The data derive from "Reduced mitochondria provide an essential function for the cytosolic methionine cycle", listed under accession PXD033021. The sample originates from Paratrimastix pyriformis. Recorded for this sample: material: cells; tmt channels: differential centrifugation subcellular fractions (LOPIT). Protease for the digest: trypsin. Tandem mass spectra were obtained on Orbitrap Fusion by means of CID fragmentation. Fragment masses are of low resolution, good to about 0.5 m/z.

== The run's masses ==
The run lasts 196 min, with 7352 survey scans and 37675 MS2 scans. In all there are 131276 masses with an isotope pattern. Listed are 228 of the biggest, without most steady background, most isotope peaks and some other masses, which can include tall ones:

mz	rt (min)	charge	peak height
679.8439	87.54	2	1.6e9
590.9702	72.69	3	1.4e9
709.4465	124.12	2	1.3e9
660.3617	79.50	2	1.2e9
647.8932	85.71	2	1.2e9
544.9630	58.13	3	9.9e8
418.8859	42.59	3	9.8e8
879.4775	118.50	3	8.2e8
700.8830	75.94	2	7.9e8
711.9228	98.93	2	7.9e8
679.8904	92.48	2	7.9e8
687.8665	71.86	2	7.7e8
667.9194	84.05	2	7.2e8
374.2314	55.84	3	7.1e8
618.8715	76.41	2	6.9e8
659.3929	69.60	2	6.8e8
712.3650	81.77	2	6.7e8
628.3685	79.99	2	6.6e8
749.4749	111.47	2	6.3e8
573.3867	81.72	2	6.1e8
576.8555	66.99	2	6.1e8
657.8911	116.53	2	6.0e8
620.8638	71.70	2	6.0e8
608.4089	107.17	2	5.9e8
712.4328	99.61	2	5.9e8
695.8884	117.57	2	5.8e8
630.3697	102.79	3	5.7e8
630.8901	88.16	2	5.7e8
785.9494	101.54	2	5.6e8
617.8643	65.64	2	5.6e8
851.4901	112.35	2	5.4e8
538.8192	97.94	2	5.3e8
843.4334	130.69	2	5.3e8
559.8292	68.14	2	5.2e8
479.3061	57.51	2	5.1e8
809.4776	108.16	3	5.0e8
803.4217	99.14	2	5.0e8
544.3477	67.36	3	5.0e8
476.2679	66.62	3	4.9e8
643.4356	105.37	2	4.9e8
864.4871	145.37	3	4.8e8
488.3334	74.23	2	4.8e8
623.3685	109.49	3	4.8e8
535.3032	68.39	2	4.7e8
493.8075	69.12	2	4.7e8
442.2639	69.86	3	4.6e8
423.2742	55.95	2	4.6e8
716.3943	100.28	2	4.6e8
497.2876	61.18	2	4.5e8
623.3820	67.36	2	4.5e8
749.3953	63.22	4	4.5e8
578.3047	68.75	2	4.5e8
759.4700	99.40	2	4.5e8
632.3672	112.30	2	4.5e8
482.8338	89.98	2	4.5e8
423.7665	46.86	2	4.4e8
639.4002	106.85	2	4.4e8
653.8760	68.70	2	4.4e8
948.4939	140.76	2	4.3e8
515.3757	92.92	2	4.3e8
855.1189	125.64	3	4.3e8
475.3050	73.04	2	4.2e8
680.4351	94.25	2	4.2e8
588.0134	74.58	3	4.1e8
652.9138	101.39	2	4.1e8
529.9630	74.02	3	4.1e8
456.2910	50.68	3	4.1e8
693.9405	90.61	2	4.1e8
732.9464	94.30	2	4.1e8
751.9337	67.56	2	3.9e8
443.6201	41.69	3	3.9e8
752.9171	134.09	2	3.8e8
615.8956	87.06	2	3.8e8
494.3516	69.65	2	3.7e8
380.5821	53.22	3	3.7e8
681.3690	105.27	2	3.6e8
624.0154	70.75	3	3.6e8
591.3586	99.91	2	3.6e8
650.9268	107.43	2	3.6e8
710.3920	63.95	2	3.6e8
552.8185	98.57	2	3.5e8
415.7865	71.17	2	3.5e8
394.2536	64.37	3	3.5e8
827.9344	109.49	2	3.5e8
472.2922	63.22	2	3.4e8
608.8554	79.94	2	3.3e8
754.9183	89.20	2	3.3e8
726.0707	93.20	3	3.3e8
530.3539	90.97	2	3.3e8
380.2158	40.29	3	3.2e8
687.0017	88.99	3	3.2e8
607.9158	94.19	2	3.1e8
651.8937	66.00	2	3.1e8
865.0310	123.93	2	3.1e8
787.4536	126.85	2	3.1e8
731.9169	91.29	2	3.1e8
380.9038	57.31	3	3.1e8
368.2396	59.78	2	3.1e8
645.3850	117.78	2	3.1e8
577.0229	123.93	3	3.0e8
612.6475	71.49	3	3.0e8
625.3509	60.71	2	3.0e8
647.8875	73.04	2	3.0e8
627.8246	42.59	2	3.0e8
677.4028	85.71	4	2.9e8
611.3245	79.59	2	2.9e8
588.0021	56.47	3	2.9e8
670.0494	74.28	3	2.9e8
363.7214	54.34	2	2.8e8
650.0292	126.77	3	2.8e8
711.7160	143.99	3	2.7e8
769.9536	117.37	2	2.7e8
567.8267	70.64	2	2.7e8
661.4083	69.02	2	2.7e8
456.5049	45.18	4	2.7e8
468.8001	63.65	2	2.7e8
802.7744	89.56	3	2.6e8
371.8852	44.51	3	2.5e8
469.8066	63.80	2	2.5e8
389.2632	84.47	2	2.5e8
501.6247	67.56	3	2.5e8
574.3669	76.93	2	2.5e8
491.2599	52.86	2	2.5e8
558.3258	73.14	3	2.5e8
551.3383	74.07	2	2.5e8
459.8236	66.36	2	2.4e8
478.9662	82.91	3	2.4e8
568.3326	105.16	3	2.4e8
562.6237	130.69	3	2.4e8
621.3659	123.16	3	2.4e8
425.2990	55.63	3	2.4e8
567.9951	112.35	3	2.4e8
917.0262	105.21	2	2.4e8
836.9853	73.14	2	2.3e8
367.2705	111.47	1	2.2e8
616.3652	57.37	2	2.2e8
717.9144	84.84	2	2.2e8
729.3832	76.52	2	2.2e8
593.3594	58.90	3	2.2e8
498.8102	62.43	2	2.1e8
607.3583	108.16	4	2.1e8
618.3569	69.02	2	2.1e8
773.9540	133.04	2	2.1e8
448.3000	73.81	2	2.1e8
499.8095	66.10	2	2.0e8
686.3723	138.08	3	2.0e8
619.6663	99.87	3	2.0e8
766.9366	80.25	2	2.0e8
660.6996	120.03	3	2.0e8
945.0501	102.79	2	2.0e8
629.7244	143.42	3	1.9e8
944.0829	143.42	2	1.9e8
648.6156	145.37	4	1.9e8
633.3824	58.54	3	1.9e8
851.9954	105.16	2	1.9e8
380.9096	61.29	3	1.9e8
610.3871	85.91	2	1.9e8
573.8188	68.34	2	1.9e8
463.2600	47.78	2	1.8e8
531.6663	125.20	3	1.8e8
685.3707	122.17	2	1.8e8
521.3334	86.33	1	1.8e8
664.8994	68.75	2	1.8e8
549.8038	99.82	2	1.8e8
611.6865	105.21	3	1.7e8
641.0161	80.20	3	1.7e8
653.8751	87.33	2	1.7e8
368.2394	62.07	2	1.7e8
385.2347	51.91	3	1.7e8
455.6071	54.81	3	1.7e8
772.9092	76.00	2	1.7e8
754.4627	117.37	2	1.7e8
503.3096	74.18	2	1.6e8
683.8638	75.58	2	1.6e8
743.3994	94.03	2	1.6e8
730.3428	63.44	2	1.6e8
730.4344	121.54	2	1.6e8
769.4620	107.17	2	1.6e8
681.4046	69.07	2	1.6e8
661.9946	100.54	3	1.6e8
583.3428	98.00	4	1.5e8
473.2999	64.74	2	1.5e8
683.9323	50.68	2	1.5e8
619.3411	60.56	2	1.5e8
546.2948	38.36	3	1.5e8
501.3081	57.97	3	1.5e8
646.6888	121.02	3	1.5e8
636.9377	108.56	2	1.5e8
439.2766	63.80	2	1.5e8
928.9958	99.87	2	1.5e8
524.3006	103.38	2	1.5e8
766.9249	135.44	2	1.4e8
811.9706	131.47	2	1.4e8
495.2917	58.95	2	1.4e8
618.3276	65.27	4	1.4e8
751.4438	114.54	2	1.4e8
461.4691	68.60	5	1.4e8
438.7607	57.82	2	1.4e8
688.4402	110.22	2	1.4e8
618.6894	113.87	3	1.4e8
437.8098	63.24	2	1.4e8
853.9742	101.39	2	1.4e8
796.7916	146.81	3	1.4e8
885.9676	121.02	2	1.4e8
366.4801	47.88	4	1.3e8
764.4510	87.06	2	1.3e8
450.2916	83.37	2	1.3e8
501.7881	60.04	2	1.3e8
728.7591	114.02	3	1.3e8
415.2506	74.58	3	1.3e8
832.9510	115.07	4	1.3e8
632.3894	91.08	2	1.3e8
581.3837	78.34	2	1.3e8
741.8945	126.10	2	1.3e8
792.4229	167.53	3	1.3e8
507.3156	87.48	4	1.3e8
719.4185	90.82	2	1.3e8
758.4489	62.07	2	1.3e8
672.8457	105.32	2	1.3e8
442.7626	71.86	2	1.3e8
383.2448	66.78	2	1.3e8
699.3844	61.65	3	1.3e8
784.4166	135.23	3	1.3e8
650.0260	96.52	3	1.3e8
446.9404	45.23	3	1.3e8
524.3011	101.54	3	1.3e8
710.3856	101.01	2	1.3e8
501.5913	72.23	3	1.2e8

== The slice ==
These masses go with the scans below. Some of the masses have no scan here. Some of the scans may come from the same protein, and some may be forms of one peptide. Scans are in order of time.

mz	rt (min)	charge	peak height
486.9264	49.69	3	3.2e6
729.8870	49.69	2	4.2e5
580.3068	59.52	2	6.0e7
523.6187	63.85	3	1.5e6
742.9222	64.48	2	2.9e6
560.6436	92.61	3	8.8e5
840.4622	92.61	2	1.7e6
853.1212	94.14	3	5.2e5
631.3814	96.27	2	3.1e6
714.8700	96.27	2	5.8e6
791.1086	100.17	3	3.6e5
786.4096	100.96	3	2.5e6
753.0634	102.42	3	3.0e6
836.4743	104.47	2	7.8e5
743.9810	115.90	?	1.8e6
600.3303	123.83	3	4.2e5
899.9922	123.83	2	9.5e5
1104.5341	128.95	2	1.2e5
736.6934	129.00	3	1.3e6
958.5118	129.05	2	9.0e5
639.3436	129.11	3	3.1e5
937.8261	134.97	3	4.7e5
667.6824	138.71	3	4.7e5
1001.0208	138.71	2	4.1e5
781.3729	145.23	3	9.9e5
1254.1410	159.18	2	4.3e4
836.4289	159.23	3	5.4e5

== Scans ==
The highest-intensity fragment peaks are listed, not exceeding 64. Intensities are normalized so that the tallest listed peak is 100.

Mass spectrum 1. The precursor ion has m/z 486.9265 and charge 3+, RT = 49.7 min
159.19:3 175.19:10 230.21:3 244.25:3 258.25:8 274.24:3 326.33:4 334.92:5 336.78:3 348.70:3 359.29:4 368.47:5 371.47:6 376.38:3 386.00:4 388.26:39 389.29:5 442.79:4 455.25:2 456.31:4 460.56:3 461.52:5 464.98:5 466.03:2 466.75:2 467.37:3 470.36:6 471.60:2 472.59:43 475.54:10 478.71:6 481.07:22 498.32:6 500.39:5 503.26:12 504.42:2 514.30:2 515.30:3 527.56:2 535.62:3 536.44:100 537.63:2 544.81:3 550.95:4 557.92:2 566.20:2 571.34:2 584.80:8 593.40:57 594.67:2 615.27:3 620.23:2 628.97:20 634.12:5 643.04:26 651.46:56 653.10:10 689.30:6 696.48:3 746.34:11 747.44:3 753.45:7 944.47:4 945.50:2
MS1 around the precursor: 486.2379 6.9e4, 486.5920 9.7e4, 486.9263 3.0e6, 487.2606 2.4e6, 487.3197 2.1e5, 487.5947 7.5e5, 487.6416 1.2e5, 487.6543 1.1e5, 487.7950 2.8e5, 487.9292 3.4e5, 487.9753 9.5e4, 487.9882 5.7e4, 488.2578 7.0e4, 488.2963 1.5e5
Peaks accounted for:
m/z 159.19: immonium W
m/z 175.19: y1
m/z 258.25: b2^2
m/z 274.24: y2
m/z 359.29: b1
m/z 388.26: y3
m/z 389.29: y3 13C
m/z 472.59: y8^2
m/z 481.07: prec-H2O^3
m/z 498.32: b2-NH3
m/z 503.26: y4
m/z 504.42: y4 13C
m/z 515.30: b2
m/z 536.44: b7^2
m/z 550.95: y9^2
m/z 593.40: b8^2
m/z 643.04: b9^2
m/z 689.30: y5
m/z 746.34: y6
m/z 747.44: y6 13C
m/z 944.47: y8
m/z 945.50: y8 13C
Hits: {"(+229.16)-ERPTGWDNVR": "99%"}

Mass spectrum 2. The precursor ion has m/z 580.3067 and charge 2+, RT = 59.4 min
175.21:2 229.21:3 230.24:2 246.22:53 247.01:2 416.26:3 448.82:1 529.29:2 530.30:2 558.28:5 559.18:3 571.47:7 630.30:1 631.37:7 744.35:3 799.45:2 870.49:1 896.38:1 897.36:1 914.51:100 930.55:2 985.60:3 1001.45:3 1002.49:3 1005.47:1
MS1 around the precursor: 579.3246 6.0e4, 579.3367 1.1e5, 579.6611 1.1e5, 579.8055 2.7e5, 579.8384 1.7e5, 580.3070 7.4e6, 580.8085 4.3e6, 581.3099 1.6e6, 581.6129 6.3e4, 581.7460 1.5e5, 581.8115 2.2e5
Peaks accounted for:
m/z 175.21: y1
m/z 229.21: y2-NH3
m/z 246.22: y2
m/z 416.26: b1
m/z 530.30: b2
m/z 571.47: prec-H2O^2
m/z 631.37: b3
m/z 744.35: y7
m/z 799.45: b5
m/z 914.51: b6
m/z 985.60: b7
Hits: {"(+229.16)-WNTPADAR": "99%"}

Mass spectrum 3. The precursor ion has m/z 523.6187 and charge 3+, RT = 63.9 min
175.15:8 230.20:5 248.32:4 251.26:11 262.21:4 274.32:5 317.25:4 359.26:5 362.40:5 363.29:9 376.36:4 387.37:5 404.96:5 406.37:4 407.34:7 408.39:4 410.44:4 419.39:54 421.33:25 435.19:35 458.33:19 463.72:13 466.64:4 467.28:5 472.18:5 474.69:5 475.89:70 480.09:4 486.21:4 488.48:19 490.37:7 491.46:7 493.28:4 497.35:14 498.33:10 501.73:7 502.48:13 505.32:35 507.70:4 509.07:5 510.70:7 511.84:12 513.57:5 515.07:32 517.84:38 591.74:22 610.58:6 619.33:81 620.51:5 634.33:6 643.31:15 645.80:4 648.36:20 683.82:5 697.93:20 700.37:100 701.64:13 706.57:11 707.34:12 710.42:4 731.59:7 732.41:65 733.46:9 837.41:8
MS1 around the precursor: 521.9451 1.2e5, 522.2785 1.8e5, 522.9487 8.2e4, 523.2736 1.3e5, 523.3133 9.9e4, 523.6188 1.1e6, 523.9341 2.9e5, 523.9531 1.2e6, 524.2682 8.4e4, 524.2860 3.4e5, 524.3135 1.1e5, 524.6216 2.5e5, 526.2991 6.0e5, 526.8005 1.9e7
Peaks accounted for:
m/z 175.15: y1
m/z 359.26: b1
m/z 387.37: y3
m/z 419.39: y7^2
m/z 435.19: b5^2
m/z 463.72: b6^2
m/z 472.18: b2-H2O
m/z 475.89: y8^2
m/z 490.37: b2
m/z 497.35: y4-H2O
m/z 515.07: y4
m/z 517.84: prec-H2O^3
m/z 591.74: b8^2
m/z 619.33: b3
m/z 620.51: b3 13C
m/z 643.31: y5
m/z 648.36: b9^2
m/z 697.93: b10^2
m/z 700.37: y6
m/z 732.41: b4
m/z 733.46: b4 13C
m/z 837.41: y7
Hits: {"(+229.16)-EMELHGQQLVR": "99%"}

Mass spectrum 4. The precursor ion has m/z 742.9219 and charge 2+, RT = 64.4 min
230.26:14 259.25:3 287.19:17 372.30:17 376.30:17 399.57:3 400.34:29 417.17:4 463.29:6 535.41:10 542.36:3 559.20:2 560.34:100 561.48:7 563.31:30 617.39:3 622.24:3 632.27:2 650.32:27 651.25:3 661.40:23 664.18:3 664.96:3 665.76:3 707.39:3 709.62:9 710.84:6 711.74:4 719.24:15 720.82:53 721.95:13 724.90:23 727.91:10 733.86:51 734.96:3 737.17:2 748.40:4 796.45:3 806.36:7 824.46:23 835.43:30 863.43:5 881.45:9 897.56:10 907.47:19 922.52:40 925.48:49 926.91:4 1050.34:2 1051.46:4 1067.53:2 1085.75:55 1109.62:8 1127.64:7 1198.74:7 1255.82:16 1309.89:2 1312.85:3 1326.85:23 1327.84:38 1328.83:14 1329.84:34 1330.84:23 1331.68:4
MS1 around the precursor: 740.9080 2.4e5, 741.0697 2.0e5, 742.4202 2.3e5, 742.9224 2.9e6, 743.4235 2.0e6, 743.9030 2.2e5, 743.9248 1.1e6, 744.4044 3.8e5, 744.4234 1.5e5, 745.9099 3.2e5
Peaks accounted for:
m/z 259.25: a1
m/z 287.19: b1
m/z 372.30: a2
m/z 376.30: y1
m/z 400.34: b2
m/z 463.29: y2
m/z 535.41: a3
m/z 542.36: y3-H2O
m/z 560.34: y3
m/z 561.48: y3 13C
m/z 563.31: b3
m/z 632.27: b4-H2O
m/z 650.32: b4
m/z 651.25: b4 13C
m/z 661.40: y4
m/z 733.86: prec-H2O^2
m/z 748.40: y5
m/z 796.45: a6
m/z 806.36: b6-H2O
m/z 824.46: b6
m/z 835.43: y6
m/z 907.47: b7-H2O
m/z 922.52: y7
m/z 925.48: b7
m/z 1067.53: y8-H2O
m/z 1085.75: y8
m/z 1109.62: b9
m/z 1198.74: y9
Hits: {"(+229.16)-GIYSSSTPSK(+229.16)": "99%"}

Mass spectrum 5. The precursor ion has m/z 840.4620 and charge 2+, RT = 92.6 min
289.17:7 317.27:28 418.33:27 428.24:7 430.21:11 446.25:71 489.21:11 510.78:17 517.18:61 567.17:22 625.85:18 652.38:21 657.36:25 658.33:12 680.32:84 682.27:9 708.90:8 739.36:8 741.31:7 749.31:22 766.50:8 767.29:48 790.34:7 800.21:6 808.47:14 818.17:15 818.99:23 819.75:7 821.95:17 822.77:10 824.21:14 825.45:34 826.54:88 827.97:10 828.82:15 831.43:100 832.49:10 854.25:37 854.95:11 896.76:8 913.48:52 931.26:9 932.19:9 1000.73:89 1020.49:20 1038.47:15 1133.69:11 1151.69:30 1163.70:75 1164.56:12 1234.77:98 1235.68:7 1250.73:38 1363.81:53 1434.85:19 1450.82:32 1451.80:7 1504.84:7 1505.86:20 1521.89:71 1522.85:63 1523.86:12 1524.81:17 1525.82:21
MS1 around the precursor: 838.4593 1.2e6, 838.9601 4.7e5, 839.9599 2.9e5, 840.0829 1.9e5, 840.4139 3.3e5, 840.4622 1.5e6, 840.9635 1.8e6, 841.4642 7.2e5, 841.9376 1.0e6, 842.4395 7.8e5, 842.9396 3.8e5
Peaks accounted for:
m/z 289.17: a1
m/z 317.27: y3 or b1
m/z 418.33: a2
m/z 428.24: b2-H2O
m/z 430.21: y4
m/z 446.25: b2
m/z 489.21: a3
m/z 517.18: b3
m/z 652.38: a4
m/z 680.32: b4
m/z 739.36: a5
m/z 749.31: b5-H2O
m/z 767.29: b5
m/z 808.47: y8-H2O
m/z 826.54: y8
m/z 831.43: prec-H2O^2
m/z 896.76: y9-NH3
m/z 913.48: y9
m/z 1000.73: y10
m/z 1020.49: b8-H2O
m/z 1038.47: b8
m/z 1133.69: b9-H2O
m/z 1151.69: b9
m/z 1163.70: y11
m/z 1164.56: y11 13C
m/z 1234.77: y12
m/z 1235.68: y12 13C
m/z 1250.73: b10
m/z 1363.81: y13
m/z 1434.85: b12
m/z 1505.86: b13
Hits: {"(+229.16)-SEAYSSPSIVLAAR": "99%"}

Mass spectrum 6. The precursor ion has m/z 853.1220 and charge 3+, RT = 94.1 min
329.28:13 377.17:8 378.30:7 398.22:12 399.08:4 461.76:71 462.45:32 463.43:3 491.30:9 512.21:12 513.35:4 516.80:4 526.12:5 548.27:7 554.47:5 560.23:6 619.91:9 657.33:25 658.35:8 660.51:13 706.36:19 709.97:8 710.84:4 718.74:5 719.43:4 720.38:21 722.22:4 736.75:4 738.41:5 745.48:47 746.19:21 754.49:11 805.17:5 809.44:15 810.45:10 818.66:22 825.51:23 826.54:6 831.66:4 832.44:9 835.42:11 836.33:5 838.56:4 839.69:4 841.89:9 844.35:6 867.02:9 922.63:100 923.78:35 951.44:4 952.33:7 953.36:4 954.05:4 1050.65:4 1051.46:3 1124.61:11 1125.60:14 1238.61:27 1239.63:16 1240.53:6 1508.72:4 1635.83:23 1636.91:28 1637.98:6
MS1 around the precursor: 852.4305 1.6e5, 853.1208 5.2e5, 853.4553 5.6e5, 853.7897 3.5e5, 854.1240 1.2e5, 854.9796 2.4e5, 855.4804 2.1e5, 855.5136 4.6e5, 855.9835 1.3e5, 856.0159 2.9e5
Peaks accounted for:
m/z 329.28: y4^2
m/z 461.76: y7^2
m/z 619.91: b9^2
m/z 657.33: y4
m/z 660.51: y11^2
m/z 709.97: b11-H2O^2
m/z 745.48: b12-H2O^2
m/z 754.49: b12^2
m/z 809.44: b13-H2O^2
m/z 818.66: b13^2
m/z 825.51: y6
m/z 826.54: y6 13C
m/z 867.02: b14^2
m/z 922.63: y7
m/z 923.78: y7 13C
m/z 1050.65: y8
m/z 1124.61: b8
m/z 1238.61: b9
m/z 1239.63: b9 13C
m/z 1635.83: b13
m/z 1636.91: b13 13C
Hits: {"(+229.16)-C(+57.02)AQSYLTANPTAQPPAPPSK(+229.16)": "99%"}

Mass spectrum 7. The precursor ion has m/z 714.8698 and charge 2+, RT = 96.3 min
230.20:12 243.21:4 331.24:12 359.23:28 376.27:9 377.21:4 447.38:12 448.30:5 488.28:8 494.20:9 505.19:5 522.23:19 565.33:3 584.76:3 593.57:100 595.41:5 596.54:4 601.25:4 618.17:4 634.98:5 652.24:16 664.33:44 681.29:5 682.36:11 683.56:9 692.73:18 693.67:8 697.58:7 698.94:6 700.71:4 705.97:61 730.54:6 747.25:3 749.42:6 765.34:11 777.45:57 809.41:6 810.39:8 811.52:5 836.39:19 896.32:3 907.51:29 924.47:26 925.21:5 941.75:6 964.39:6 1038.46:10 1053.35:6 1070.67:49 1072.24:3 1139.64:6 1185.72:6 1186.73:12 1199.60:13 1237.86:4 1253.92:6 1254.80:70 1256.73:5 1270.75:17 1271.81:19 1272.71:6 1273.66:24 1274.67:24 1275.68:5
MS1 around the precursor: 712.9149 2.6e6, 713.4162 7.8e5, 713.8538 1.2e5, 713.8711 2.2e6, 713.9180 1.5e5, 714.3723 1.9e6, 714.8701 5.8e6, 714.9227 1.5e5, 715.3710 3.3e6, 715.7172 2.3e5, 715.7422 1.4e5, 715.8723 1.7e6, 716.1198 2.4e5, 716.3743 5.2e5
Peaks accounted for:
m/z 331.24: a1
m/z 359.23: b1
m/z 488.28: y4-NH3
m/z 494.20: a2
m/z 505.19: y4
m/z 522.23: b2
m/z 565.33: a3
m/z 652.24: y5
m/z 664.33: b4
m/z 705.97: prec-H2O^2
m/z 749.42: a5
m/z 765.34: y6
m/z 777.45: b5
m/z 836.39: y7
m/z 907.51: y8
m/z 924.47: b6
m/z 1038.46: b7
m/z 1070.67: y9
m/z 1139.64: b8
Hits: {"(+229.16)-EYAALFNTDR": "99%"}

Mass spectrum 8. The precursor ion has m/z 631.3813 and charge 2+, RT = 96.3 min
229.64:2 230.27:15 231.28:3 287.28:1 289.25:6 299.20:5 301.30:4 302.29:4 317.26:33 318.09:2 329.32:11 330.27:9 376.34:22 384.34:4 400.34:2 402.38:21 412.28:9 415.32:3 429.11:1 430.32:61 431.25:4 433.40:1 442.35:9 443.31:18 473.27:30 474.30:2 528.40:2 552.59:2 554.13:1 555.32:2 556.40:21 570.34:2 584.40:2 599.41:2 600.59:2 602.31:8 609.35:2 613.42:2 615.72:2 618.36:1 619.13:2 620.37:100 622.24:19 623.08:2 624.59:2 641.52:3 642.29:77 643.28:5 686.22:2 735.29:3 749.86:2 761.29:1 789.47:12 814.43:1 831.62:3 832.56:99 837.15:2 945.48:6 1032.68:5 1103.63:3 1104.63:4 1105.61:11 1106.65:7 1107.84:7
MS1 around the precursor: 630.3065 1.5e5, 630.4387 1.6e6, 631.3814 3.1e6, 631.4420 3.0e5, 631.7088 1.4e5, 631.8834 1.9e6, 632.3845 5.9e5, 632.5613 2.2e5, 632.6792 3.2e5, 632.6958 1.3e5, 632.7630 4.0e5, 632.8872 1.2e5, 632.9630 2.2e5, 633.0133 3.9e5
Peaks accounted for:
m/z 289.25: a1
m/z 317.26: b1
m/z 376.34: y1
m/z 402.38: a2
m/z 412.28: b2-H2O
m/z 430.32: b2
m/z 431.25: b2 13C
m/z 473.27: y2
m/z 474.30: y2 13C
m/z 602.31: y3-H2O
m/z 620.37: y3
m/z 622.24: prec-H2O^2
m/z 642.29: b4
m/z 643.28: b4 13C
m/z 735.29: y4
m/z 789.47: b5
m/z 832.56: y5
m/z 945.48: y6
Hits: {"(+229.16)-SIPDFPK(+229.16)": "99%"}

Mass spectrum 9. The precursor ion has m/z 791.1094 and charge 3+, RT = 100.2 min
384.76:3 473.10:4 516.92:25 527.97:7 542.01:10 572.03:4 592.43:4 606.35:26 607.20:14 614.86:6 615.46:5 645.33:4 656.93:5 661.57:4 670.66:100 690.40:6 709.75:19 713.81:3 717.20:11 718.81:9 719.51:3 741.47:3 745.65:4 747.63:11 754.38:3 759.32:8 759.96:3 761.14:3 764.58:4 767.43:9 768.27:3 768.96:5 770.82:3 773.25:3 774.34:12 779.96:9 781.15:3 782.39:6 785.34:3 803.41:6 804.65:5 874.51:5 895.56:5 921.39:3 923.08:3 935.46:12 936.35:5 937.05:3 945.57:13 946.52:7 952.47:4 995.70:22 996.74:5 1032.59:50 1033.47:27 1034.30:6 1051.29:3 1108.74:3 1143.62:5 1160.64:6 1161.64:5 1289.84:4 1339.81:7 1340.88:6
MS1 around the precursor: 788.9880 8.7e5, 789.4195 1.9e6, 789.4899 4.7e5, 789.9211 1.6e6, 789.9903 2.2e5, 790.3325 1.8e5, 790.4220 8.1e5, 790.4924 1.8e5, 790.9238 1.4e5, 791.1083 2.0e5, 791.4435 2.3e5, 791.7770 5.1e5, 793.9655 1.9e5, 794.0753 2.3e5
Peaks accounted for:
m/z 516.92: y10^2
m/z 542.01: b8^2
m/z 606.35: b9^2
m/z 645.33: y12^2
m/z 670.66: b10^2
m/z 690.40: b4
m/z 713.81: y13^2
m/z 718.81: b11^2
m/z 767.43: y7
m/z 768.27: y7 13C
m/z 874.51: b6
m/z 935.46: y9
m/z 936.35: y9 13C
m/z 945.57: b7
m/z 946.52: b7 13C
m/z 1032.59: y10
m/z 1033.47: y10 13C
m/z 1143.62: y11-NH3
m/z 1160.64: y11
m/z 1161.64: y11 13C
m/z 1339.81: b10
m/z 1340.88: b10 13C
Hits: {"(+229.16)-YLALLAAHEQPPAPAAQQPR": "99%"}

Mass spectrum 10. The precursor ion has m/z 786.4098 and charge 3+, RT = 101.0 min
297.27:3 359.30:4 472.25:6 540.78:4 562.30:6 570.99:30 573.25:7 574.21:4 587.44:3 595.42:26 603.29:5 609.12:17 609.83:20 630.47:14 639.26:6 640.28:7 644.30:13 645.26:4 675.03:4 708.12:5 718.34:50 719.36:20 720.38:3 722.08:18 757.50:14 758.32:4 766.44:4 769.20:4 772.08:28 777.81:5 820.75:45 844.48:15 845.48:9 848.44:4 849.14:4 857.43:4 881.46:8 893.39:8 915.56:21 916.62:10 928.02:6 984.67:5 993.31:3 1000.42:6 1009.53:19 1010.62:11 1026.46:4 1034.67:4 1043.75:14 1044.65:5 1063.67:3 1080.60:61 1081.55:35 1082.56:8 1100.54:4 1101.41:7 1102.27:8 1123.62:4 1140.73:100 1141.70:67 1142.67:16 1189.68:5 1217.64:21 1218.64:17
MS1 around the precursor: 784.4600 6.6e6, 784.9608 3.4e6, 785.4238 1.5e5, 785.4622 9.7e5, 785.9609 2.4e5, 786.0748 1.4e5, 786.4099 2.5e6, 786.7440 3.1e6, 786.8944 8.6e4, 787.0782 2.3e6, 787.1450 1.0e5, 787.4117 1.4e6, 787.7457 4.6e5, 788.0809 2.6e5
Peaks accounted for:
m/z 359.30: b1
m/z 472.25: b2
m/z 570.99: y11^2
m/z 603.29: b3
m/z 630.47: y12-H2O^2
m/z 644.30: y6
m/z 645.26: y6 13C
m/z 675.03: y13^2
m/z 718.34: b4
m/z 719.36: b4 13C
m/z 722.08: b10^2
m/z 757.50: y7
m/z 758.32: y7 13C
m/z 820.75: y15^2
m/z 844.48: y8
m/z 845.48: y8 13C
m/z 857.43: b13^2
m/z 881.46: b5
m/z 915.56: y9
m/z 916.62: y9 13C
m/z 1009.53: b6
m/z 1010.62: b6 13C
m/z 1043.75: b17^2 or y10
m/z 1080.60: b7
m/z 1081.55: b7 13C
m/z 1123.62: y11-NH3
m/z 1140.73: y11
m/z 1141.70: y11 13C
m/z 1217.64: b8
m/z 1218.64: b8 13C
Hits: {"(+229.16)-ELMDYQAHPQASIASLTPR": "99%"}

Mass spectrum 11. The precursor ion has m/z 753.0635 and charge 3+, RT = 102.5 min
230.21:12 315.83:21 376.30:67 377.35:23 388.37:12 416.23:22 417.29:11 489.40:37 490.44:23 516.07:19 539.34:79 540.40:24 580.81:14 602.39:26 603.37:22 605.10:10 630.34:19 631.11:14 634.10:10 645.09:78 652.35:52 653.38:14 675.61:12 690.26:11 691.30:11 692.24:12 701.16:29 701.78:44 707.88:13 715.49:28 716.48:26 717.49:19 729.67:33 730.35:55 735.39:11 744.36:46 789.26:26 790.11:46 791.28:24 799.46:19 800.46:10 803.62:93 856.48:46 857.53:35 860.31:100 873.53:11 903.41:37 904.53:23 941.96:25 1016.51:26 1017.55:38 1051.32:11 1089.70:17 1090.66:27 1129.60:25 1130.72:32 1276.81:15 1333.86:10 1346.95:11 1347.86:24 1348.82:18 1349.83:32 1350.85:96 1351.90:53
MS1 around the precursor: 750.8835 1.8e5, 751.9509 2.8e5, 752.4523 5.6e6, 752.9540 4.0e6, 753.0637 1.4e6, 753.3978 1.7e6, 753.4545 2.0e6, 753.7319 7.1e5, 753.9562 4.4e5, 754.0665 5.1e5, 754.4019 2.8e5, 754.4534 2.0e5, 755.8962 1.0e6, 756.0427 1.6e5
Peaks accounted for:
m/z 315.83: b3^2
m/z 376.30: y1
m/z 377.35: y1 13C
m/z 516.07: b7^2
m/z 539.34: y2
m/z 540.40: y2 13C
m/z 602.39: a3
m/z 630.34: b3
m/z 645.09: b9^2
m/z 652.35: y3
m/z 653.38: y3 13C
m/z 701.78: b10^2
m/z 729.67: b11^2
m/z 799.46: y4
m/z 800.46: y4 13C
m/z 803.62: b12^2
m/z 856.48: y5
m/z 860.31: b13^2
Hits: {"(+229.16)-REDSPSEEELGFLYK(+229.16)": "99%"}

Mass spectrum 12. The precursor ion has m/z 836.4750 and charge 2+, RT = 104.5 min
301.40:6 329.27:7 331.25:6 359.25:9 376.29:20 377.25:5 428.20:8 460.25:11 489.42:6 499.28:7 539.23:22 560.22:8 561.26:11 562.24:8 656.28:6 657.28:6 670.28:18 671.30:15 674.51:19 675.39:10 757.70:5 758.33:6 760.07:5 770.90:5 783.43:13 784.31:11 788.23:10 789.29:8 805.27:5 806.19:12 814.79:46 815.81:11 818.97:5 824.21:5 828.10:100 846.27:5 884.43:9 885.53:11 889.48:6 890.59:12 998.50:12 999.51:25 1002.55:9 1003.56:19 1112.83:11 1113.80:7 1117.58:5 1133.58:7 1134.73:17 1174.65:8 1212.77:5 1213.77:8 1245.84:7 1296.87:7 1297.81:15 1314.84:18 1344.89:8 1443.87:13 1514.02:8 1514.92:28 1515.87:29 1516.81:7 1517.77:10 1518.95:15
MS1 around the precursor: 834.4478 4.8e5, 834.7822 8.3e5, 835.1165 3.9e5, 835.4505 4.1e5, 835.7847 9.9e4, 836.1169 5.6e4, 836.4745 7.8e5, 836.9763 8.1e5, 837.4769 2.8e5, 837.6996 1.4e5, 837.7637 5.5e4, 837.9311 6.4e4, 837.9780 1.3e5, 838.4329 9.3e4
Peaks accounted for:
m/z 331.25: a1
m/z 359.25: b1
m/z 376.29: y1
m/z 377.25: y1 13C
m/z 460.25: b2
m/z 539.23: y2
m/z 561.26: b3
m/z 656.28: b4-H2O
m/z 670.28: y3
m/z 674.51: b4
m/z 675.39: b4 13C
m/z 783.43: y4
m/z 788.23: b5
m/z 884.43: y5
m/z 889.48: b6
m/z 998.50: y6
m/z 1002.55: b7
m/z 1133.58: b8
m/z 1212.77: y8
Hits: {"(+229.16)-ETTLNTLMYK(+229.16)": "99%"}

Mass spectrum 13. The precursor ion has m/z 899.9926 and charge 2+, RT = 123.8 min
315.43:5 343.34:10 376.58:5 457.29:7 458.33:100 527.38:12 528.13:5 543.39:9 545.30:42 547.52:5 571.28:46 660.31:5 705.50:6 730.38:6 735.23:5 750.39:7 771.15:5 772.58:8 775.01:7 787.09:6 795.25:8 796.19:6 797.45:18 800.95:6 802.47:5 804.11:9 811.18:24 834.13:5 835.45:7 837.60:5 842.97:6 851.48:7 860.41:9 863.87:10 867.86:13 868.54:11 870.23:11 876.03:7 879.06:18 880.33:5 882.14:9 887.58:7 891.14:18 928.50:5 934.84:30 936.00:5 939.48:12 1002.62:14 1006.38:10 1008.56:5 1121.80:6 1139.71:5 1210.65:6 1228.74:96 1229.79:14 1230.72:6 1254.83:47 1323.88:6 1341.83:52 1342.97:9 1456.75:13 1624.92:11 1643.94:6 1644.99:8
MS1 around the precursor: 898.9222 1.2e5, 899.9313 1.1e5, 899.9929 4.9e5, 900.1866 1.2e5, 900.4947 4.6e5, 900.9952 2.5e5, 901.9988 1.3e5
Peaks accounted for:
m/z 315.43: a1
m/z 343.34: b1
m/z 458.33: b2
m/z 527.38: y4-H2O
m/z 543.39: a3
m/z 545.30: y4
m/z 571.28: b3
m/z 660.31: y5
m/z 797.45: b5
m/z 860.41: y7
m/z 868.54: b6
m/z 891.14: prec-H2O^2
m/z 939.48: b7
m/z 1002.62: y9
m/z 1008.56: b8-H2O
m/z 1121.80: b9-H2O
m/z 1139.71: b9
m/z 1210.65: y11-H2O
m/z 1228.74: y11
m/z 1229.79: y11 13C
m/z 1254.83: b10
m/z 1323.88: y12-H2O
m/z 1341.83: y12
m/z 1342.97: y12 13C
m/z 1456.75: y13
m/z 1624.92: b13
Hits: {"(+229.16)-LDIPEAASIDQLER": "99%"}

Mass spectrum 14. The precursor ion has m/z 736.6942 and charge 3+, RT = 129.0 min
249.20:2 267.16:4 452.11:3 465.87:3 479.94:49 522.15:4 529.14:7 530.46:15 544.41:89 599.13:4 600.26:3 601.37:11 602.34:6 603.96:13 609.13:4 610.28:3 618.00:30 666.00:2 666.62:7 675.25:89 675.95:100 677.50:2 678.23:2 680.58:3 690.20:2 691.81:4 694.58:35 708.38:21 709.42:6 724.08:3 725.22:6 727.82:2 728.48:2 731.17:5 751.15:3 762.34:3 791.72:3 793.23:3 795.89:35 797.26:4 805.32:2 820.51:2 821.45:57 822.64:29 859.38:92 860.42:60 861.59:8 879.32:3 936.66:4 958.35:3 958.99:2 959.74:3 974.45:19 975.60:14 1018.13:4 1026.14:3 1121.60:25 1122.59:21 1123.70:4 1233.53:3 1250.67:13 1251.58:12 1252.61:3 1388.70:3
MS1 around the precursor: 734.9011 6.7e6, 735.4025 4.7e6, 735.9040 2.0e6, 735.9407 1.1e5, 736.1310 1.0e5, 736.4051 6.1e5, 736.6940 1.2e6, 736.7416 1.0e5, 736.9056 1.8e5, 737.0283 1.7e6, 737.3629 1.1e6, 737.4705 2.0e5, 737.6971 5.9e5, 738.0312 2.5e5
Peaks accounted for:
m/z 452.11: y3
m/z 479.94: b6^2
m/z 522.15: b2
m/z 544.41: b7^2
m/z 618.00: b8^2
m/z 675.25: b9^2
m/z 694.58: y10^2
m/z 708.38: b4
m/z 709.42: b4 13C
m/z 724.08: b10^2
m/z 762.34: y5
m/z 805.32: b11^2
m/z 821.45: b5
m/z 822.64: b5 13C
m/z 859.38: y6
m/z 860.42: y6 13C
m/z 974.45: y7
m/z 975.60: y7 13C
m/z 1121.60: y8
m/z 1122.59: y8 13C
m/z 1233.53: y9-NH3
m/z 1250.67: y9
m/z 1251.58: y9 13C
Hits: {"(+229.16)-YESVIHEFDPYFNYR": "99%"}

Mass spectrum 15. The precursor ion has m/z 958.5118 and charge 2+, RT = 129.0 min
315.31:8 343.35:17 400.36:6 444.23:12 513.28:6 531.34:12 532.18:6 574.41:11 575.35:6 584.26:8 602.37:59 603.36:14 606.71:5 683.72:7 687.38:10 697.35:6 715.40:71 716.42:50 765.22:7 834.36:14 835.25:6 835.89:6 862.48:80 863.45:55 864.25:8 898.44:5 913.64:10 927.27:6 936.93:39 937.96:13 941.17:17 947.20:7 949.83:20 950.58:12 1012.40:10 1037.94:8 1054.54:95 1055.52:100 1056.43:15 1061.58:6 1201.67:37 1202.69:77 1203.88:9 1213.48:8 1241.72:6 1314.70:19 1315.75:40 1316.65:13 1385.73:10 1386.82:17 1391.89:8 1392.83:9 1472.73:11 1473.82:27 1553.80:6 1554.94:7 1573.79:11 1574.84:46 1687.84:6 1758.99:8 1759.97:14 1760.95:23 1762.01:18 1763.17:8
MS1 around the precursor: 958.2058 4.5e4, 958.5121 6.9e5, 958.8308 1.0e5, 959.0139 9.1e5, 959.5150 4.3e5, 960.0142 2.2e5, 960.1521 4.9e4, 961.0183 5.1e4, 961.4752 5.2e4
Peaks accounted for:
m/z 315.31: a1
m/z 343.35: b1
m/z 444.23: b2
m/z 513.28: b3-H2O
m/z 531.34: b3
m/z 574.41: a4
m/z 584.26: b4-H2O
m/z 602.37: b4
m/z 603.36: b4 13C
m/z 687.38: a5
m/z 697.35: b5-H2O
m/z 715.40: b5
m/z 862.48: b6
m/z 863.45: b6 13C
m/z 949.83: prec-H2O^2
m/z 1054.54: y9
m/z 1201.67: y10
m/z 1202.69: b9-H2O
m/z 1203.88: b9-H2O 13C
m/z 1314.70: y11
m/z 1385.73: y12
m/z 1472.73: y13
m/z 1553.80: b12
m/z 1554.94: b12 13C
m/z 1573.79: y14
Hits: {"(+229.16)-LTSALFPTC(+57.02)GLYSTR": "99%"}

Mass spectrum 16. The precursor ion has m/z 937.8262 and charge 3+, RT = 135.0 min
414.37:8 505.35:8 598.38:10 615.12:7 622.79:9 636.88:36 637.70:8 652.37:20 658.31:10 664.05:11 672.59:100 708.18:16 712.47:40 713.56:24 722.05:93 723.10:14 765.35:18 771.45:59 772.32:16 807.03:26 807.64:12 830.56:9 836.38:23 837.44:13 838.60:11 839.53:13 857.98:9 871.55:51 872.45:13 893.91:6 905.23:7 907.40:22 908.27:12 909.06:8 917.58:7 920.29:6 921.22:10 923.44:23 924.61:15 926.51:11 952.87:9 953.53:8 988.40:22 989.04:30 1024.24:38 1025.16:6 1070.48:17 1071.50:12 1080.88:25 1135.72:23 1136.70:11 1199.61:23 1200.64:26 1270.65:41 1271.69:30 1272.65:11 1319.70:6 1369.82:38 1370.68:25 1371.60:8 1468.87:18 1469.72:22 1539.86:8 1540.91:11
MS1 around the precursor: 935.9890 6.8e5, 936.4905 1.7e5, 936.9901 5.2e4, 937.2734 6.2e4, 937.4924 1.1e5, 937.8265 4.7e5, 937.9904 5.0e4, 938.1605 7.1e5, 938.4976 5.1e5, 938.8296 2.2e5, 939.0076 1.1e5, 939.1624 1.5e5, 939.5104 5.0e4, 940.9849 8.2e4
Against scan 7, this peptide measures about 1382.73 Da heavier. Shared peaks include scan 7's y4, y5, y6, y7, y8 and y9.
Peaks accounted for:
m/z 414.37: b2
m/z 505.35: y4
m/z 598.38: b4
m/z 636.88: b10^2
m/z 652.37: y5
m/z 672.59: b11^2
m/z 712.47: b5
m/z 713.56: b5 13C
m/z 722.05: b12^2
m/z 765.35: y6
m/z 771.45: b13^2
m/z 807.03: b14^2
m/z 836.38: y7
m/z 837.44: y7 13C
m/z 871.55: b15^2
m/z 907.40: y8
m/z 908.27: y8 13C
m/z 923.44: b7
m/z 924.61: b7 13C
m/z 952.87: b16^2
m/z 988.40: b17^2
m/z 1024.24: b18^2
m/z 1070.48: y9
m/z 1071.50: y9 13C
m/z 1080.88: b19^2
m/z 1135.72: b9
m/z 1136.70: b9 13C
m/z 1199.61: y10
m/z 1270.65: y11
m/z 1271.69: y11 13C
m/z 1369.82: y12
m/z 1370.68: y12 13C
m/z 1468.87: y13
m/z 1539.86: y14
Hits: {"(+229.16)-ALLANPNPDHAVVAEYAALFNTDR": "99%"}

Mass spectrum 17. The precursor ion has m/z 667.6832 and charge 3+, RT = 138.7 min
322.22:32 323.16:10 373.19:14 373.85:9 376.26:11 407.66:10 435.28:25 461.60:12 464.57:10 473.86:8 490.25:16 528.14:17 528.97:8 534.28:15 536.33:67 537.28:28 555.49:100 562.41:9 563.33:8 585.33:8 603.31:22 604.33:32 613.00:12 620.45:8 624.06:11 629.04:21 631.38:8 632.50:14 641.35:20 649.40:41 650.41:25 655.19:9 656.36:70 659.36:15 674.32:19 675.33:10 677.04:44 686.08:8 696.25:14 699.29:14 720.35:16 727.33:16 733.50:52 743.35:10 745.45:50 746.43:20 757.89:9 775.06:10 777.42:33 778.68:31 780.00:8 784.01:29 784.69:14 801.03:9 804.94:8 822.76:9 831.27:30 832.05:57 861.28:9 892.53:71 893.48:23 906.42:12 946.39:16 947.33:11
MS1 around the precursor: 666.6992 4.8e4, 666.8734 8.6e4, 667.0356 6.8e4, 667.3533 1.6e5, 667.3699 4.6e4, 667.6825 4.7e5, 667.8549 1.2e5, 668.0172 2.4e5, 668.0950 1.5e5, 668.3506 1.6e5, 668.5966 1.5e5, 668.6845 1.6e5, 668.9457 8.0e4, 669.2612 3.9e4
Peaks accounted for:
m/z 322.22: y2
m/z 435.28: y3
m/z 473.86: b7^2
m/z 536.33: y4
m/z 537.28: y4 13C
m/z 555.49: b8^2
m/z 585.33: y10^2 or b3-H2O
m/z 603.31: b3
m/z 613.00: b9^2
m/z 629.04: y11^2
m/z 631.38: y5-H2O
m/z 641.35: b10^2
m/z 649.40: y5
m/z 656.36: b4-H2O
m/z 674.32: b4
m/z 675.33: b4 13C
m/z 677.04: b11^2
m/z 720.35: y6
m/z 733.50: b12^2
m/z 745.45: b5
m/z 746.43: b5 13C
m/z 775.06: b13-H2O^2
m/z 777.42: y7
m/z 784.01: b13^2
m/z 892.53: y8
m/z 893.48: y8 13C
m/z 946.39: b7
m/z 947.33: b7 13C
Hits: {"(+229.16)-MLEAASNYDGALTIFR": "99%"}

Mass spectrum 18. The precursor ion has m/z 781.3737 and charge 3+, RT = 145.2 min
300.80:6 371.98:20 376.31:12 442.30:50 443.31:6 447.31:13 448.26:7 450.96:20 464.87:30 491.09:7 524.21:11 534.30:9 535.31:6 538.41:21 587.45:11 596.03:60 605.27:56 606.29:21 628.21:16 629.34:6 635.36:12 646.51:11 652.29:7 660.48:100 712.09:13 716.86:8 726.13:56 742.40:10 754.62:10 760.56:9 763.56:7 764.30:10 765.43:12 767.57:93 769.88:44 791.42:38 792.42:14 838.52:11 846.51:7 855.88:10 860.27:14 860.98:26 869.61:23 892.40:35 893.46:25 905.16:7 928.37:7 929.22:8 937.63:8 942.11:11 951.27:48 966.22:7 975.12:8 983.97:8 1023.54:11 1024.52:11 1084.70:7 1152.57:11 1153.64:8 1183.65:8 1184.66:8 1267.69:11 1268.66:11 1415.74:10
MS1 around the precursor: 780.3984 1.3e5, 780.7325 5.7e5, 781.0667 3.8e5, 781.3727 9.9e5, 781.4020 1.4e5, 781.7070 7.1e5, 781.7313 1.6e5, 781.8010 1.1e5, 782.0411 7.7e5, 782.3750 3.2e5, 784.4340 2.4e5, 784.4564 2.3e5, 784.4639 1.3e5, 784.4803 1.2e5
Peaks accounted for:
m/z 371.98: b4^2
m/z 442.30: y4
m/z 443.31: y4 13C
m/z 464.87: b5^2
m/z 491.09: b2
m/z 538.41: b6^2
m/z 596.03: b7^2
m/z 605.27: y5
m/z 606.29: y5 13C
m/z 628.21: b3
m/z 629.34: b3 13C
m/z 660.48: b8^2
m/z 716.86: b9-H2O^2
m/z 726.13: b9^2
m/z 742.40: b4
m/z 767.57: b10-H2O^2
m/z 791.42: y6
m/z 792.42: y6 13C
m/z 869.61: b11^2
m/z 892.40: y7
m/z 893.46: y7 13C
m/z 928.37: b5
m/z 951.27: b12^2
m/z 1023.54: y8
m/z 1084.70: b15^2
m/z 1152.57: y9
m/z 1153.64: y9 13C
Hits: {"(+229.16)-NFHNWFDEMTWYPLGR": "99%"}

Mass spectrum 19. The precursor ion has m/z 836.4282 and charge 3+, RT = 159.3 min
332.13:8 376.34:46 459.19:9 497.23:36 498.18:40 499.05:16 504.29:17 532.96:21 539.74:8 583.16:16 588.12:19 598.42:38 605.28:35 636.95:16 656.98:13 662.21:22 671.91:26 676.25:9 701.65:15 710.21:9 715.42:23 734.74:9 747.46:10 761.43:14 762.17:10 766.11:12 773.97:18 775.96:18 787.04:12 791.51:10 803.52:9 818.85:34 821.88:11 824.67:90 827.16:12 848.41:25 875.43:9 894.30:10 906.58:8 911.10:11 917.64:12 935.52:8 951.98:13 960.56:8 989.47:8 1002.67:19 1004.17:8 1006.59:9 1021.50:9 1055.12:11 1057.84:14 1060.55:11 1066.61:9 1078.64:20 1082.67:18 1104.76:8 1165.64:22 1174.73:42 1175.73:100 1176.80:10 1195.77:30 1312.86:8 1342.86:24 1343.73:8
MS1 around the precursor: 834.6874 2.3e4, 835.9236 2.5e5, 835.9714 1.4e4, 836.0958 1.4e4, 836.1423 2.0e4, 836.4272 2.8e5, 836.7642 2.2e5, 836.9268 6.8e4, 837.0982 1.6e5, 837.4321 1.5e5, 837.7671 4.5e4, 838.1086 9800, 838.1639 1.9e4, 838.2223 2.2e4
Peaks accounted for:
m/z 376.34: y1
m/z 504.29: y2
m/z 598.42: b9^2
m/z 605.28: y3
m/z 656.98: y10^2
m/z 671.91: b10^2
m/z 715.42: b11^2
m/z 787.04: y12^2
m/z 791.51: y5
m/z 906.58: y6
m/z 935.52: b7
m/z 951.98: b16^2
m/z 1002.67: b17^2
m/z 1021.50: y7
m/z 1060.55: y8-H2O
m/z 1066.61: b18^2
m/z 1078.64: y8
m/z 1082.67: b8
m/z 1165.64: y9
m/z 1195.77: b9
m/z 1342.86: b10
m/z 1343.73: b10 13C
Hits: {"(+229.16)-ISDFGVSFLFSGDDDATQK(+229.16)": "99%"}

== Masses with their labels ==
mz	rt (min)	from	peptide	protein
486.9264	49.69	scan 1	(+229.16)-ERPTGWDNVR	dolichyl-diphosphooligosaccharide--protein glycotransferase (A0ABQ8UQT7)
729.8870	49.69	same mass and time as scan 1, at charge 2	(+229.16)-ERPTGWDNVR	dolichyl-diphosphooligosaccharide--protein glycotransferase (A0ABQ8UQT7)
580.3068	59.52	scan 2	(+229.16)-WNTPADAR	dolichyl-diphosphooligosaccharide--protein glycotransferase (A0ABQ8UQT7)
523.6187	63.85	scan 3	(+229.16)-EMELHGQQLVR	F-box domain-containing protein (A0ABQ8UKY1)
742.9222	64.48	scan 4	(+229.16)-GIYSSSTPSK(+229.16)	PARP catalytic domain-containing protein (A0ABQ8UPR1)
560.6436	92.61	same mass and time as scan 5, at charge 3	(+229.16)-SEAYSSPSIVLAAR	dolichyl-diphosphooligosaccharide--protein glycotransferase (A0ABQ8UQT7)
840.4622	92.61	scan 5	(+229.16)-SEAYSSPSIVLAAR	dolichyl-diphosphooligosaccharide--protein glycotransferase (A0ABQ8UQT7)
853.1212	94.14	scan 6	(+229.16)-C(+57.02)AQSYLTANPTAQPPAPPSK(+229.16)	PARP catalytic domain-containing protein (A0ABQ8UPR1)
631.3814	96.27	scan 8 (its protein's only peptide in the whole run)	(+229.16)-SIPDFPK(+229.16)	adenine phosphoribosyltransferase (A0ABQ8V1S0) (rests on one peptide)
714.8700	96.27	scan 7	(+229.16)-EYAALFNTDR	Ubiquitin-conjugating enzyme e2 d e (A0ABQ8UF62)
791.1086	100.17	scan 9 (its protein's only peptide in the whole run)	(+229.16)-YLALLAAHEQPPAPAAQQPR	Kinesin family member 7 (A0ABQ8UW36) (rests on one peptide)
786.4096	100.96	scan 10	(+229.16)-ELMDYQAHPQASIASLTPR	Ubiquitin-conjugating enzyme e2 d e (A0ABQ8UF62)
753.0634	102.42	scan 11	(+229.16)-REDSPSEEELGFLYK(+229.16)	Uncharacterized protein (A0ABQ8ULB7)
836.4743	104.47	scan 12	(+229.16)-ETTLNTLMYK(+229.16)	dolichyl-diphosphooligosaccharide--protein glycotransferase (A0ABQ8UQT7)
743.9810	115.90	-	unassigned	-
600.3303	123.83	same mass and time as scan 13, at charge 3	(+229.16)-LDIPEAASIDQLER	F-box domain-containing protein (A0ABQ8UKY1)
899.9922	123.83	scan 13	(+229.16)-LDIPEAASIDQLER	F-box domain-containing protein (A0ABQ8UKY1)
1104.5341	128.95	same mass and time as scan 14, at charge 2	(+229.16)-YESVIHEFDPYFNYR	dolichyl-diphosphooligosaccharide--protein glycotransferase (A0ABQ8UQT7)
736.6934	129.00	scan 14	(+229.16)-YESVIHEFDPYFNYR	dolichyl-diphosphooligosaccharide--protein glycotransferase (A0ABQ8UQT7)
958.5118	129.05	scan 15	(+229.16)-LTSALFPTC(+57.02)GLYSTR	Uncharacterized protein (A0ABQ8ULB7)
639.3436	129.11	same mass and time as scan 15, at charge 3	(+229.16)-LTSALFPTC(+57.02)GLYSTR	Uncharacterized protein (A0ABQ8ULB7)
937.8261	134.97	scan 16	(+229.16)-ALLANPNPDHAVVAEYAALFNTDR	Ubiquitin-conjugating enzyme e2 d e (A0ABQ8UF62)
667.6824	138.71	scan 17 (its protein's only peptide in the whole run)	(+229.16)-MLEAASNYDGALTIFR	Uncharacterized protein (A0ABQ8USD0) (rests on one peptide)
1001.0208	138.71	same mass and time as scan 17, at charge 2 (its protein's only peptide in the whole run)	(+229.16)-MLEAASNYDGALTIFR	Uncharacterized protein (A0ABQ8USD0) (rests on one peptide)
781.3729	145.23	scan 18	(+229.16)-NFHNWFDEMTWYPLGR	dolichyl-diphosphooligosaccharide--protein glycotransferase (A0ABQ8UQT7)
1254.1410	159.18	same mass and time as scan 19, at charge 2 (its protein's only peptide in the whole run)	(+229.16)-ISDFGVSFLFSGDDDATQK(+229.16)	Calcium/calmodulin-dependent protein kinase kinase 2 (A0ABQ8UUG0) (rests on one peptide)
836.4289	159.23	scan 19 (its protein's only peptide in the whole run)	(+229.16)-ISDFGVSFLFSGDDDATQK(+229.16)	Calcium/calmodulin-dependent protein kinase kinase 2 (A0ABQ8UUG0) (rests on one peptide)

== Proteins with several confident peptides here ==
- Scans 1, 2, 5, 12, 14 and 18: 6 peptides of dolichyl-diphosphooligosaccharide--protein glycotransferase (PAPYR_2101, A0ABQ8UQT7). These scans cover residues 877-891, 903-918, 1343-1356, 1377-1384, 1493-1502 and 1516-1525 of its 1561 residues.
- Scans 3 and 13: 2 peptides of F-box domain-containing protein (PAPYR_3918, A0ABQ8UKY1). These scans cover residues 235-245 and 658-671 of its 789 residues.
- Scans 4 and 6: 2 peptides of PARP catalytic domain-containing protein (PAPYR_2621, A0ABQ8UPR1). These scans cover residues 284-303 and 619-628 of its 700 residues.
- Scans 7, 10 and 16: 3 peptides of Ubiquitin-conjugating enzyme e2 d e (PAPYR_8936, A0ABQ8UF62). These scans cover residues 10-28 and 112-135 of its 151 residues.
- Scans 11 and 15: 2 peptides of Uncharacterized protein (PAPYR_5497, A0ABQ8ULB7). These scans cover residues 69-83 and 102-116 of its 420 residues.